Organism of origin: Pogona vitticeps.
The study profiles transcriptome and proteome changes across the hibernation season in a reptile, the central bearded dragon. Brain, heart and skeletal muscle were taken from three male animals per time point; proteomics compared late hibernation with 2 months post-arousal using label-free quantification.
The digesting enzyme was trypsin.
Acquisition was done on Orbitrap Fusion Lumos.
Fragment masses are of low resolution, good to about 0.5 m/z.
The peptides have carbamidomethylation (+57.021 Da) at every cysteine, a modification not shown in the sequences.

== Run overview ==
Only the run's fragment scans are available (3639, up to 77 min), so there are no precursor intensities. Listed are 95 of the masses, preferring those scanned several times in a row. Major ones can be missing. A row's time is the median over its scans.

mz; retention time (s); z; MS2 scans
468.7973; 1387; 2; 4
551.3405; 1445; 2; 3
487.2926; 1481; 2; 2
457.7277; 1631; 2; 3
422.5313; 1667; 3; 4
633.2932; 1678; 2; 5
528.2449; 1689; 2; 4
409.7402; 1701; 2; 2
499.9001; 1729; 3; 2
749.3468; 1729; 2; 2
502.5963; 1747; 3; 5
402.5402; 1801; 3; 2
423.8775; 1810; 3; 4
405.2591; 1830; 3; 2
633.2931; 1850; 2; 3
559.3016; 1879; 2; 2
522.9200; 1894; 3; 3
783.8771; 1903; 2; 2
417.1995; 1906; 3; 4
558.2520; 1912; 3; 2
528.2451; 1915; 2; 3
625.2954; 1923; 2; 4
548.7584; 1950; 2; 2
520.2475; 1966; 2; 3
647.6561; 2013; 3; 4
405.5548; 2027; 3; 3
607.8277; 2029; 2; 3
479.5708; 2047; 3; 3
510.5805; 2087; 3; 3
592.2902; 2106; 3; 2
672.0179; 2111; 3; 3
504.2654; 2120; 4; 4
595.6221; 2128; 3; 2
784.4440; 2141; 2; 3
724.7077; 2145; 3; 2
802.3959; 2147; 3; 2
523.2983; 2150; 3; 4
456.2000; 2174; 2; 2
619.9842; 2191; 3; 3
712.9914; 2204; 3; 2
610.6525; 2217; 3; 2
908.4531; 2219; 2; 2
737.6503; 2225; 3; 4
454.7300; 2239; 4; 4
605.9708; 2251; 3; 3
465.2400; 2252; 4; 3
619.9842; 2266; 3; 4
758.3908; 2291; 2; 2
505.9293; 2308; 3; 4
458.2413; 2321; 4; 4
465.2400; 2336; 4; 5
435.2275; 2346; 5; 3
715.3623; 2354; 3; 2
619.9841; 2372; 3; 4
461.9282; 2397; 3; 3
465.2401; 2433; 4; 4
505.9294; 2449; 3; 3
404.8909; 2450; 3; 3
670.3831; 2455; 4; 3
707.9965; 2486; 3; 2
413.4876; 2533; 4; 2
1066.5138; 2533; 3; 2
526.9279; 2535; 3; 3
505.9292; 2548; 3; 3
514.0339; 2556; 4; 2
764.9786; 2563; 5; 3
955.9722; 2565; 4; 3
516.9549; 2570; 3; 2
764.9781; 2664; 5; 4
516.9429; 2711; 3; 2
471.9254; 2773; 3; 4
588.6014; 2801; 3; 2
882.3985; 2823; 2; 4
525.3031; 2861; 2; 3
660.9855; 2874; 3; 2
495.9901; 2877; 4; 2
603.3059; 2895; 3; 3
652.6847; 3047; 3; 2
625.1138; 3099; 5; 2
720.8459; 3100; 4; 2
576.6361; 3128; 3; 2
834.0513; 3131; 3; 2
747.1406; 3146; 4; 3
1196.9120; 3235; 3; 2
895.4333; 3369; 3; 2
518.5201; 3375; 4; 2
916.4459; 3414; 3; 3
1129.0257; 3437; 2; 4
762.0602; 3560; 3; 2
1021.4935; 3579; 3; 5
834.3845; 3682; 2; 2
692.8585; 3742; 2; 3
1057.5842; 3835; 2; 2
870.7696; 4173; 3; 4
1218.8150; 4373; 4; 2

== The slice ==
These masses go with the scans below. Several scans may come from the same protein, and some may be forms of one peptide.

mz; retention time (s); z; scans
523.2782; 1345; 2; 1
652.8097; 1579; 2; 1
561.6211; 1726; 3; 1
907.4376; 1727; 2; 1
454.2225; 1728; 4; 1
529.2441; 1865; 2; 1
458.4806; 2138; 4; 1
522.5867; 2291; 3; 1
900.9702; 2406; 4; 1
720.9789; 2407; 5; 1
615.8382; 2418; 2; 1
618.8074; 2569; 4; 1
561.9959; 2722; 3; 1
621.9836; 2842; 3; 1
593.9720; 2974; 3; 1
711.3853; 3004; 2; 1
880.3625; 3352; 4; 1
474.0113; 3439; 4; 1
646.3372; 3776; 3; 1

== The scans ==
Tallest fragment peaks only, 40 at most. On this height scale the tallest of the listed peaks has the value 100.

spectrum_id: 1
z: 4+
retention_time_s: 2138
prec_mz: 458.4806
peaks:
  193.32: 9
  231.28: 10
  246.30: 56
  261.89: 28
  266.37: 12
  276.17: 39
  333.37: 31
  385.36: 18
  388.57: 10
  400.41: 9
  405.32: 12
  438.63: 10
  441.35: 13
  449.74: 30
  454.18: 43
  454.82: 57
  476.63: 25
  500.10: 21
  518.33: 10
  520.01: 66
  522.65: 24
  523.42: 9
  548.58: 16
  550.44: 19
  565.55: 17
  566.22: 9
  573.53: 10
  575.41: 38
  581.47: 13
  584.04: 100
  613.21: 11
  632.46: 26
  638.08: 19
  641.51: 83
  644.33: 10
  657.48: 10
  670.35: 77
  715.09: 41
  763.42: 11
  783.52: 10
Ranked matches:
1. HKHFDQSYRNIETR - confident, 99%
Source protein: Myomesin-2 (MYOM2, A0A6J0SPQ0)
Labelled peaks: y2 = 276.17 | y3 = 405.32 | y4 = 518.33 | y5 = 632.46 | y8^2 = 520.01 | y9^2 = 584.04 | y10^2 = 641.51 | y11^2 = 715.09 | y12^2 = 783.52 | y13^3 = 565.55 | b2 = 266.37 | b4 = 550.44 | b5^2 = 333.37 | b10^2 = 657.48 | b3-18 = 385.36 | y7^2 or b11^3 = 476.63 | b8^2 or y12^3 = 522.65 | prec-18^4 = 454.18

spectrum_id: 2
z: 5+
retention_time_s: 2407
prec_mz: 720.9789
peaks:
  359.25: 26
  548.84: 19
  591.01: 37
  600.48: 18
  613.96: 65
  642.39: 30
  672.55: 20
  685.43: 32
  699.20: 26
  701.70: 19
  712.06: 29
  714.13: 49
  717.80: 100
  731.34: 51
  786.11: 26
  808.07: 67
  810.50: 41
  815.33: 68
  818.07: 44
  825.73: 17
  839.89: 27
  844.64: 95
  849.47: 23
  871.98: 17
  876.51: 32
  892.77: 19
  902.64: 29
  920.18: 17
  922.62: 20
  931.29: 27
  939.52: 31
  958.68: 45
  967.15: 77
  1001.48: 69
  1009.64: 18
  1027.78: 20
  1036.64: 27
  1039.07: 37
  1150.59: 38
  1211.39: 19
Ranked matches:
1. VQTDRPIPENPYHSKPRPPPNPPAEGELKPSR - confident, 99%
Source protein: NADH dehydrogenase [ubiquinone] 1 alpha subcomplex subunit 8 (NDUFA8, A0ABM5F5D7)
Labelled peaks: y3 = 359.25 | y11^2 = 591.01 | y17^2 = 920.18 | y17^3 = 613.96 | y19^2 = 1027.78 | y19^3 = 685.43 | y20^3 = 731.34 | b7 = 810.50 | b9 = 1036.64 | b10 = 1150.59 | b21^2 = 1211.39 | b21^3 = 808.07 | b25^3 = 939.52 | b28^3 = 1039.07 | y5 or b5 = 600.48 | b14^2 or y22^3 = 818.07 | y27^3 or b27^3 = 1001.48 | prec-18^5 = 717.80

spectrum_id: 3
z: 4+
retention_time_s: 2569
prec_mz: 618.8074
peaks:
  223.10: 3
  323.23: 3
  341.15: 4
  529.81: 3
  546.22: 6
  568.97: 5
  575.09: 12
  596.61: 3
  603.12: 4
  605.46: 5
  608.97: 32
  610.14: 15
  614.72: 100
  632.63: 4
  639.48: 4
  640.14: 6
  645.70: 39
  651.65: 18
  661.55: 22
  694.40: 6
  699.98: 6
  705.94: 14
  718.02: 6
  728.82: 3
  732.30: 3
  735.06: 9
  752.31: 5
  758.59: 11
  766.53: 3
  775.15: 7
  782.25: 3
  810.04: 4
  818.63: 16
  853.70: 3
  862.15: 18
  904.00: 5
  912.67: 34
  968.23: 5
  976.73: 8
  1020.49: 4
Ranked matches:
1. QAASYQTSSNLGKTTCVLCARR - confident, 99%
Source protein: Myomesin-2 (MYOM2, A0A6J0SPQ0)
Labelled peaks: y11^2 = 661.55 | y12^2 = 718.02 | y13^2 = 775.15 | y14^2 = 818.63 | y15^2 = 862.15 | y15^3 = 575.09 | y16^2 = 912.67 | y16^3 = 608.97 | y17^2 = 976.73 | y17^3 = 651.65 | y18^3 = 705.94 | y19^3 = 735.06 | y20^3 = 758.59 | b4-17 = 341.15 | b7-18 = 732.30 | b10-18 = 1020.49 | prec-18^4 = 614.72

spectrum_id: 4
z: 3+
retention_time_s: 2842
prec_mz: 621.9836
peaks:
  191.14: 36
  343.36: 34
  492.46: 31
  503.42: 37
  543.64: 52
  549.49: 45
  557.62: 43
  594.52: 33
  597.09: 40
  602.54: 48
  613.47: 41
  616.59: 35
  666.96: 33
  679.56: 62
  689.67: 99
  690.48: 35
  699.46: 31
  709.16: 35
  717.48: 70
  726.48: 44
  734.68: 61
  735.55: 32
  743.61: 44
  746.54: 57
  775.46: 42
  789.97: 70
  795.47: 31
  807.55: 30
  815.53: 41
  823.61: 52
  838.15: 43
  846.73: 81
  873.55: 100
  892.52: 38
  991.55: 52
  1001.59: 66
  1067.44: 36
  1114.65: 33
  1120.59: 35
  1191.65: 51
Ranked matches:
1. AFCQNELQGVDVKTVR - confident, 99%
Source protein: Xin actin-binding repeat-containing protein 1 (XIRP1, A0A6J0URV4)
Labelled peaks: y4 = 503.42 | y5 = 602.54 | y6 = 717.48 | y8 = 873.55 | y9 = 1001.59 | y10 = 1114.65 | y12^2 = 679.56 | y13^2 = 743.61 | y14^2 = 823.61 | b8 = 991.55 | a2 = 191.14

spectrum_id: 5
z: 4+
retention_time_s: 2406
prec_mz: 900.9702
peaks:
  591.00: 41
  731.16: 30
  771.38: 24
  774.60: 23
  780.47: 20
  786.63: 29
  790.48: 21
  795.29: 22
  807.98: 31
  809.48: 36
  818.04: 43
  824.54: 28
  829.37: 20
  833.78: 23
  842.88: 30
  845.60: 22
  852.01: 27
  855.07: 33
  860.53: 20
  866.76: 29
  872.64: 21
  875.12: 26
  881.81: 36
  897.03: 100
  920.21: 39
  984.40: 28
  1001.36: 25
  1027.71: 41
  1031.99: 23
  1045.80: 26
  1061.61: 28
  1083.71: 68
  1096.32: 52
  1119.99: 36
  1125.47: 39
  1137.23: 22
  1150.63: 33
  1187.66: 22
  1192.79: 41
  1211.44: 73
Same neutral mass as scan 2, in a different charge state and at about the same time. The peaks in common include that scan's b10, b21^2, b21^3, y11^2, y17^2 and y19^2.
Ranked matches:
1. VQTDRPIPENPYHSKPRPPPNPPAEGELKPSR - probable, 90%
Source protein: NADH dehydrogenase [ubiquinone] 1 alpha subcomplex subunit 8 (NDUFA8, A0ABM5F5D7)
Labelled peaks: y7 = 786.63 | y10 = 1083.71 | y11^2 = 591.00 | y17^2 = 920.21 | y18^2 = 984.40 | y19^2 = 1027.71 | y20^2 = 1096.32 | y30^3 = 1125.47 | b10 = 1150.63 | b13^2 = 774.60 | b21^2 = 1211.44 | b21^3 = 807.98 | b14^2 or y22^3 = 818.04 | y27^3 or b27^3 = 1001.36

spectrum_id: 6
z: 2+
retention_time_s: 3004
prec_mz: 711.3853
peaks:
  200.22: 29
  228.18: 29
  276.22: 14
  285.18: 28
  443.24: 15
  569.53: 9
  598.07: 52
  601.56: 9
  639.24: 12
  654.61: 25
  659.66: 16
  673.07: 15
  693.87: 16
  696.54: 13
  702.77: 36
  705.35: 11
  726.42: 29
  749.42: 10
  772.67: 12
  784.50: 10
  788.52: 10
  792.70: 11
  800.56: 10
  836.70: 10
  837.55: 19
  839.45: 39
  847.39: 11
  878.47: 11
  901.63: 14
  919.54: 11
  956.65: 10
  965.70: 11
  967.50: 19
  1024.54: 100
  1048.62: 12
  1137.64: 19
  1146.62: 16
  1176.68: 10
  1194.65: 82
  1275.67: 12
Ranked matches:
1. NLGIGKISSFEEK - confident, 99%
Source protein: Malate dehydrogenase (MDH2, A0ABM5EMH6)
Labelled peaks: y2 = 276.22 | y5 = 639.24 | y6 = 726.42 | y7 = 839.45 | y8 = 967.50 | y9 = 1024.54 | y10 = 1137.64 | y10^2 = 569.53 | y11 = 1194.65 | y11^2 = 598.07 | y12^2 = 654.61 | b2 = 228.18 | b3 = 285.18 | b7 = 696.54 | b11 = 1146.62 | b12 = 1275.67 | y11-18 = 1176.68 | a2 = 200.22 | prec-18^2 = 702.77

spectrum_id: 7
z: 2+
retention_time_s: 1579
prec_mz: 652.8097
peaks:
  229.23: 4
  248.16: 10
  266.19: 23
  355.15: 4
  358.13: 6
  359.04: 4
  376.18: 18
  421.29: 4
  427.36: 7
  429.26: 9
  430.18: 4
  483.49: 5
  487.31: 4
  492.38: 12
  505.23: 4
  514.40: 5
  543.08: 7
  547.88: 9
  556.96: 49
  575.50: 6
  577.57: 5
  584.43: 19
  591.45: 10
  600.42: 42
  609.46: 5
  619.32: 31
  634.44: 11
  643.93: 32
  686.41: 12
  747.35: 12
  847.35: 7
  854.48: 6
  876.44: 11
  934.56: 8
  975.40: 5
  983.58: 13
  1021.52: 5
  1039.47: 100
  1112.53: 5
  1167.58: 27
Ranked matches:
1. HKYEKPAEESS - confident, 99%
Source protein: Complex III subunit 9 (UQCR10, A0A6J0UBC0)
Labelled peaks: y6 = 619.32 | y7 = 747.35 | y8 = 876.44 | y9 = 1039.47 | y10 = 1167.58 | y10^2 = 584.43 | b2 = 266.19 | b3 = 429.26 | b5 = 686.41 | b7 = 854.48 | b8 = 983.58 | b8^2 = 492.38 | b9 = 1112.53 | b9^2 = 556.96 | b10^2 = 600.42 | y9-18 = 1021.52 | y10-18^2 = 575.50 | b2-18 = 248.16 | b9-18^2 = 547.88 | b10-18^2 = 591.45 | prec-18^2 = 643.93

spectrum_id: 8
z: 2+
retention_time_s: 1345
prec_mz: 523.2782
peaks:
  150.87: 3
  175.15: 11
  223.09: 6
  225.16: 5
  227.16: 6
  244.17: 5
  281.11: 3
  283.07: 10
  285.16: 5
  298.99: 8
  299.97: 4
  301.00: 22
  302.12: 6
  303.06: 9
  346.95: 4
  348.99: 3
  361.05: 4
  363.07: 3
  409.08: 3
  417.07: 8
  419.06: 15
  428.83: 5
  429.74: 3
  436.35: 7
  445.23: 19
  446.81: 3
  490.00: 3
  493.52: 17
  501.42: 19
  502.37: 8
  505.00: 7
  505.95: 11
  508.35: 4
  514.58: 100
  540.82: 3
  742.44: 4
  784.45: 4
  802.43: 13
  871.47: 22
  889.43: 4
Ranked matches: no confident match

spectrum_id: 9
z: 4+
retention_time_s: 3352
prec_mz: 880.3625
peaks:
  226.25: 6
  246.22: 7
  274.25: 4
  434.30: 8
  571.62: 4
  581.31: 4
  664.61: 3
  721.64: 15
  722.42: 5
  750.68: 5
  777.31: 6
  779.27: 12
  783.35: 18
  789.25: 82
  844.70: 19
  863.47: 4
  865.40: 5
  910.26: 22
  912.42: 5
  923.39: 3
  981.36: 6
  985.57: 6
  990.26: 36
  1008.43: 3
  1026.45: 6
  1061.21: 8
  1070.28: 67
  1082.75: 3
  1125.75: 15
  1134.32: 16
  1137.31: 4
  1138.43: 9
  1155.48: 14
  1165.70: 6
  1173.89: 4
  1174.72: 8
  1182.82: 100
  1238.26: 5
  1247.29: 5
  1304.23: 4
Ranked matches:
1. CLCFSDENEPQCCMMDNWRPCQPLKSR - confident, 99%
Source protein: Carbonic anhydrase (LOC110086873, A0A6J0UUZ8)
Labelled peaks: y8 = 985.57 | y9^2 = 571.62 | y10^2 = 664.61 | y11^2 = 721.64 | y12^2 = 779.27 | y13^2 = 844.70 | y14^2 = 910.26 | y15^2 = 990.26 | y16^2 = 1070.28 | y17^2 = 1134.32 | y18^2 = 1182.82 | y19^2 = 1247.29 | y20^2 = 1304.23 | b2 = 274.25 | b3 = 434.30 | b4 = 581.31 | b6 = 783.35 | b7 = 912.42 | b8 = 1026.45 | b9 = 1155.48 | y16-18^2 = 1061.21 | y19-18^2 = 1238.26 | b8-18 = 1008.43 | b9-17 = 1138.43 | a2 = 246.22

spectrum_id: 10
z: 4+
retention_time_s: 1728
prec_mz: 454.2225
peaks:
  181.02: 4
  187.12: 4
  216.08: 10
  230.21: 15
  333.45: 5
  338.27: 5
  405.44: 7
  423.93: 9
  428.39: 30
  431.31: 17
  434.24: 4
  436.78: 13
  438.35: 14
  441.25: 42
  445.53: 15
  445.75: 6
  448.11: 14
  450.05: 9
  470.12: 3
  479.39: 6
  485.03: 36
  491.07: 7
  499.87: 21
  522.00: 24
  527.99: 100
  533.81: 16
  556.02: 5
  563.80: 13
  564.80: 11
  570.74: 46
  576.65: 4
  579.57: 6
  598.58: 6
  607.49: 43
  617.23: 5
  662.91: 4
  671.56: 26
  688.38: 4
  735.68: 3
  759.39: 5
Ranked matches:
1. SQEQKSQHWSEQRR - confident, 99%
Source protein: Myomesin-2 (MYOM2, A0A6J0SPQ0)
Labelled peaks: y3^2 = 230.21 | y5^2 = 338.27 | y6^2 = 431.31 | y7^2 = 499.87 | y8^2 = 563.80 | y9^2 = 607.49 | y10^2 = 671.56 | y10^3 = 448.11 | y11^2 = 735.68 | y12^3 = 533.81 | b2 = 216.08 | b6 = 688.38 | b9^2 = 570.74 | y3-18 = 441.25 | prec-18^4 = 450.05

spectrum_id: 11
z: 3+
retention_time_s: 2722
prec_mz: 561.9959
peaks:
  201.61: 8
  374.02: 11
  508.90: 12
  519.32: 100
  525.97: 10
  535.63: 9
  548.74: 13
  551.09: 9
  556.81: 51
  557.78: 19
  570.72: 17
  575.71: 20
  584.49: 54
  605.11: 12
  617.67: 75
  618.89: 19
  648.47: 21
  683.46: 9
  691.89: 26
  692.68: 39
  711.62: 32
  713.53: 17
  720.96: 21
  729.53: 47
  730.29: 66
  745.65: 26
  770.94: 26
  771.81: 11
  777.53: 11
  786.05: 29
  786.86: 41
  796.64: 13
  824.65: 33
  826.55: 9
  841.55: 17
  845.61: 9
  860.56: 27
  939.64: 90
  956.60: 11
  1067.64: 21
Ranked matches:
1. LLAREQLDKVTIER - confident, 99%
Source protein: Myomesin-2 (MYOM2, A0A6J0SPQ0)
Labelled peaks: y5 = 617.67 | y6 = 745.65 | y7 = 860.56 | y12^2 = 729.53 | y13^2 = 786.05 | b6 = 711.62 | b7 = 824.65 | b8 = 939.64 | b9 = 1067.64 | a6 = 683.46

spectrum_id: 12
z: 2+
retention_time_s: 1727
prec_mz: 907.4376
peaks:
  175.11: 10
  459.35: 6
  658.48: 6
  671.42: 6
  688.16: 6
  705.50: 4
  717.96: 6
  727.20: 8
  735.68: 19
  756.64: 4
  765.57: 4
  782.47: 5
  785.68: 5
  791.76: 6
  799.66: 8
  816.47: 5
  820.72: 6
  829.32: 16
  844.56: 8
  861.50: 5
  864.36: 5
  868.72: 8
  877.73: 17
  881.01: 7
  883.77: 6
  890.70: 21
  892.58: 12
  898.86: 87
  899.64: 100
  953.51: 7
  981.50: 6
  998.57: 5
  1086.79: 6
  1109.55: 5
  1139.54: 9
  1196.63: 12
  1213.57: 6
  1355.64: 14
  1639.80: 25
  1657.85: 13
Ranked matches:
1. SQEQKSQHWSEQRR - confident, 99%
Source protein: Myomesin-2 (MYOM2, A0A6J0SPQ0)
Labelled peaks: y1 = 175.11 | y3 = 459.35 | y6 = 861.50 | y7 = 998.57 | y9 = 1213.57 | y11^2 = 735.68 | b7 = 816.47 | b8 = 953.51 | b9 = 1139.54 | b11 = 1355.64 | b13 = 1639.80 | y5-17 = 658.48 | y6-17 = 844.56 | y7-17 = 981.50 | y8-17 = 1109.55 | y9-17 = 1196.63 | prec-18^2 = 898.86

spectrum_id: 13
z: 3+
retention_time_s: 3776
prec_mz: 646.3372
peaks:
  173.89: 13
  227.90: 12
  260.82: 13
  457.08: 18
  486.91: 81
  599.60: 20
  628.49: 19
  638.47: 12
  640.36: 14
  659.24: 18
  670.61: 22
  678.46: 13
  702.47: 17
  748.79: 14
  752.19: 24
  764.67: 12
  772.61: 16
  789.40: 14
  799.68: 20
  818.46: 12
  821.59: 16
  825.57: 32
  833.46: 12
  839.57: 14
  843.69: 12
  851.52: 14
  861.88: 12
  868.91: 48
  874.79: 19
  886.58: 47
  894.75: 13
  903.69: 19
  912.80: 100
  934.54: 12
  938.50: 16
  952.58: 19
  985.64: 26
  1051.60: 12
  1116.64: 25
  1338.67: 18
Ranked matches:
1. ISSFEEKMVSEAIPELK - confident, 99%
Source protein: Malate dehydrogenase (MDH2, A0ABM5EMH6)
Labelled peaks: y5 = 599.60 | y6 = 670.61 | y7 = 799.68 | y8 = 886.58 | y9 = 985.64 | y10 = 1116.64 | y13^2 = 752.19 | y14^2 = 825.57 | y15^2 = 868.91 | y16^2 = 912.80 | b7 = 821.59 | b8 = 952.58 | b9 = 1051.60 | b12 = 1338.67 | b15^2 = 839.57 | y12-18^2 = 678.46 | y16-18^2 = 903.69 | b8-18 = 934.54

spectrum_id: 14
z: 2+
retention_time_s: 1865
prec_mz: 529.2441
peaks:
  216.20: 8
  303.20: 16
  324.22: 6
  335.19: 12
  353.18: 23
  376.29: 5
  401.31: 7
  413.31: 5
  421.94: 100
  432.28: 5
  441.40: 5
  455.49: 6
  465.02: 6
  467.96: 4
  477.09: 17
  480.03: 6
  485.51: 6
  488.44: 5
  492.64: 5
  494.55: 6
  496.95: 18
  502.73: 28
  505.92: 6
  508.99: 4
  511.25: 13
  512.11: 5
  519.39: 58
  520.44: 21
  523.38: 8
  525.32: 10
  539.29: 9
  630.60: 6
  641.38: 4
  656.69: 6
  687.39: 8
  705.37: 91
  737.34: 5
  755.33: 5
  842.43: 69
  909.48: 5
Ranked matches:
1. SQHWSEQR - confident, 99%
Source protein: Myomesin-2 (MYOM2, A0A6J0SPQ0)
Labelled peaks: y2 = 303.20 | y3 = 432.28 | y4 = 519.39 | y5 = 705.37 | y6 = 842.43 | y6^2 = 421.94 | b2 = 216.20 | b3 = 353.18 | b4 = 539.29 | b6 = 755.33 | y5-18 = 687.39 | b3-18 = 335.19 | b6-18 = 737.34 | a4 = 511.25

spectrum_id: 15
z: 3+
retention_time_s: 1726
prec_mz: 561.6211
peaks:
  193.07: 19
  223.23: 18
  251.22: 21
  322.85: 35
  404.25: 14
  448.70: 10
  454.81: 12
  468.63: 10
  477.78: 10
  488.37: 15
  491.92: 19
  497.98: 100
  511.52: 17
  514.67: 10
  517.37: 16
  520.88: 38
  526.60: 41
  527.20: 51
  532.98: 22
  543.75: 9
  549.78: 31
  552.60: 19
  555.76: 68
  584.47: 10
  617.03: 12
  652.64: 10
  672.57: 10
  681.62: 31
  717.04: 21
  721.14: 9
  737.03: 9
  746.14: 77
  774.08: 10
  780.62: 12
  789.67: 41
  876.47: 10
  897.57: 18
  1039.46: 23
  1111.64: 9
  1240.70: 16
Compared with scan 7, the neutral mass is about 378.24 Da heavier. Recurring here: scan 7's y8, y9 and y10^2. Moved by the same mass, divided by the ion's charge: scan 7's b8^2 to 681.62 (b11^2 here), b9^2 to 746.14 (b12^2 here), b10^2 to 789.67 (b13^2 here).
Ranked matches:
1. HIKHKYEKPAEESS - confident, 99%
Source protein: Complex III subunit 9 (UQCR10, A0A6J0UBC0)
Labelled peaks: y2 = 193.07 | y8 = 876.47 | y9 = 1039.46 | y10^2 = 584.47 | y11^2 = 652.64 | y12^2 = 717.04 | b2 = 251.22 | b5^2 = 322.85 | b6^2 = 404.25 | b7^2 = 468.63 | b8^2 = 532.98 | b10^2 = 617.03 | b11^2 = 681.62 | b11^3 = 454.81 | b12^2 = 746.14 | b12^3 = 497.98 | b13^2 = 789.67 | b13^3 = 526.60 | b11-18^2 = 672.57 | b12-18^2 = 737.03 | b13-18^2 = 780.62 | a2 = 223.23 | a4 = 488.37 | prec-18^3 = 555.76

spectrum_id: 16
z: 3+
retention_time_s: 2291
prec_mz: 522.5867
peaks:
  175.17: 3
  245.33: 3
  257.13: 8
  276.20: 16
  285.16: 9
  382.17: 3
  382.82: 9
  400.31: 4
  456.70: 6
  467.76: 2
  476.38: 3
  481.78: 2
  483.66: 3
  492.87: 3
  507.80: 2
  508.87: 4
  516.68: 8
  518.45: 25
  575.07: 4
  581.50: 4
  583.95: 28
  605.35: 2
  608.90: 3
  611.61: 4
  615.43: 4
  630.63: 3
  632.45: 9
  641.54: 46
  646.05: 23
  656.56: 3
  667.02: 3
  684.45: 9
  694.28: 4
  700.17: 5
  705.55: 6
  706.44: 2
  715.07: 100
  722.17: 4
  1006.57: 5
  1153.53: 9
Compared with scan 1, the neutral mass is about 265.16 Da lighter. Shared peaks include scan 1's y2, y4, y5, y9^2, y10^2 and y11^2. Shifted by that mass: scan 1's b4 to 285.16 (b2 here).
Ranked matches:
1. HFDQSYRNIETR - confident, 99%
Source protein: Myomesin-2 (MYOM2, A0A6J0SPQ0)
Labelled peaks: y1 = 175.17 | y2 = 276.20 | y4 = 518.45 | y5 = 632.45 | y7^2 = 476.38 | y9^2 = 583.95 | y10^2 = 641.54 | y11^2 = 715.07 | b2 = 285.16 | b3 = 400.31 | b9^2 = 581.50 | b10^2 = 646.05 | y9-18^2 = 575.07 | a2 = 257.13

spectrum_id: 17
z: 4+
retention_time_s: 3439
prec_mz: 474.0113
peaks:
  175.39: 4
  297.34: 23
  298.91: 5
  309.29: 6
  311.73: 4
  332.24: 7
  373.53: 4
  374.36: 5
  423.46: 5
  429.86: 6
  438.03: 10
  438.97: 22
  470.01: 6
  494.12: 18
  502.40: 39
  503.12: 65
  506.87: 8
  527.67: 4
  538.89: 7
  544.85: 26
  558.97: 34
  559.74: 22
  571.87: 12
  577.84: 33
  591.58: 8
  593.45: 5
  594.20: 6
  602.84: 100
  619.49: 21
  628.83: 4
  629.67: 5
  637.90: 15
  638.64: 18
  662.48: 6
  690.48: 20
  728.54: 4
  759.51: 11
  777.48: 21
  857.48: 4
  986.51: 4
Ranked matches:
1. YVRSLASLEEELRTAR - confident, 99%
Source protein: Myomesin-2 (MYOM2, A0A6J0SPQ0)
Labelled peaks: y7^2 = 438.03 | y8^2 = 502.40 | y9^2 = 558.97 | y11^2 = 637.90 | b5 = 619.49 | b6 = 690.48 | b7 = 777.48 | y6-17 = 728.54 | y7-17 = 857.48 | y8-17 = 986.51 | y10-18^2 = 593.45 | b7-18 = 759.51 | a6 = 662.48

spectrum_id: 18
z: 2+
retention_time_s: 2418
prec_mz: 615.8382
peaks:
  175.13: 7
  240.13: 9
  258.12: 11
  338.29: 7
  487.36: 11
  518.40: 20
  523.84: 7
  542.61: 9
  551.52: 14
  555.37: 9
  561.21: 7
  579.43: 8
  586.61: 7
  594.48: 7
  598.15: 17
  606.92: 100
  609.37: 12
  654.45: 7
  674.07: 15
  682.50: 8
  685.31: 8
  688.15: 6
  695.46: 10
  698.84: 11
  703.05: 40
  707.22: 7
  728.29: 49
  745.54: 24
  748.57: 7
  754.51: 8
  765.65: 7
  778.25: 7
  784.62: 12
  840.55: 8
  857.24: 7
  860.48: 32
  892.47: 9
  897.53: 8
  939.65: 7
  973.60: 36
Relative to scan 11, the neutral mass is about 453.30 Da lighter. Shared peaks include scan 11's y6 and y7. Shifted by that mass: scan 11's b6 to 258.12 (b2 here).
Ranked matches:
1. EQLDKVTIER - confident, 99%
Source protein: Myomesin-2 (MYOM2, A0A6J0SPQ0)
Labelled peaks: y1 = 175.13 | y4 = 518.40 | y6 = 745.54 | y7 = 860.48 | y8 = 973.60 | y8^2 = 487.36 | y9^2 = 551.52 | b2 = 258.12 | b2-18 = 240.13 | b6-18 = 695.46 | prec-18^2 = 606.92

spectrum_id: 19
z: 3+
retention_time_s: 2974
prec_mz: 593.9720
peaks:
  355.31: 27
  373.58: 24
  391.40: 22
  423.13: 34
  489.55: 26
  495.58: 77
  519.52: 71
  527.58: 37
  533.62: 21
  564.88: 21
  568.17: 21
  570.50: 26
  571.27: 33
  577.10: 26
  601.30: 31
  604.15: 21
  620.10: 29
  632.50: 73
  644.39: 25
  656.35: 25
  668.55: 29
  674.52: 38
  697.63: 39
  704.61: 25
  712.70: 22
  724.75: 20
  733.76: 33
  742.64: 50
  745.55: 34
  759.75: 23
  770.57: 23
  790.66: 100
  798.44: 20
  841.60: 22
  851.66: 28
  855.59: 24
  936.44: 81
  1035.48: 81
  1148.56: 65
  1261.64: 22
Ranked matches:
1. AEWYRDDVLIKESR - confident, 99%
Source protein: Myomesin-2 (MYOM2, A0A6J0SPQ0)
Labelled peaks: y3 = 391.40 | y4 = 519.52 | y5 = 632.50 | y6 = 745.55 | y6^2 = 373.58 | y7^2 = 423.13 | y11^2 = 697.63 | y12^2 = 790.66 | y12^3 = 527.58 | y13^3 = 570.50 | b7 = 936.44 | b8 = 1035.48 | b9 = 1148.56 | b10 = 1261.64 | b12^2 = 759.75

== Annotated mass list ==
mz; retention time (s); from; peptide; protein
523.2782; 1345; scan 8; unknown; -
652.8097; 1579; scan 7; HKYEKPAEESS; UQCR10
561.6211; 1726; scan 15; HIKHKYEKPAEESS; UQCR10
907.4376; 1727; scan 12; SQEQKSQHWSEQRR; MYOM2
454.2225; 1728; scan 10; SQEQKSQHWSEQRR; MYOM2
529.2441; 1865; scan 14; SQHWSEQR; MYOM2
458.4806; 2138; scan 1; HKHFDQSYRNIETR; MYOM2
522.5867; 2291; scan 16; HFDQSYRNIETR; MYOM2
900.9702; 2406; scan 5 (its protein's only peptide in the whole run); VQTDRPIPENPYHSKPRPPPNPPAEGELKPSR; NDUFA8 (rests on one peptide)
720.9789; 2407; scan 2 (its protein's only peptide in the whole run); VQTDRPIPENPYHSKPRPPPNPPAEGELKPSR; NDUFA8 (rests on one peptide)
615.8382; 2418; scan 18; EQLDKVTIER; MYOM2
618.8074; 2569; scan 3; QAASYQTSSNLGKTTCVLCARR; MYOM2
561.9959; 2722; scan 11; LLAREQLDKVTIER; MYOM2
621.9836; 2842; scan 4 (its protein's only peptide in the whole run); AFCQNELQGVDVKTVR; XIRP1 (rests on one peptide)
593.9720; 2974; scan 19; AEWYRDDVLIKESR; MYOM2
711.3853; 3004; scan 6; NLGIGKISSFEEK; MDH2
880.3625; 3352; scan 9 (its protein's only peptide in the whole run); CLCFSDENEPQCCMMDNWRPCQPLKSR; Carbonic anhydrase (A0A6J0UUZ8) (rests on one peptide)
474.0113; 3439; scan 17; YVRSLASLEEELRTAR; MYOM2
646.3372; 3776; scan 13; ISSFEEKMVSEAIPELK; MDH2

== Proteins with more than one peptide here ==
- Scans 1, 3, 10, 11, 12, 14, 16, 17, 18 and 19: 9 peptides of Myomesin-2 (MYOM2, A0A6J0SPQ0). These scans cover residues 13-26, 41-62, 80-93, 96-125 and 306-319 of its 1454 residues.
- Scans 6 and 13: 2 peptides of Malate dehydrogenase (MDH2, A0ABM5EMH6). These scans cover residues 302-324 of its 338 residues.
- Scans 7 and 15: 2 peptides of Complex III subunit 9 (UQCR10, A0A6J0UBC0). These scans cover residues 54-67 of its 67 residues.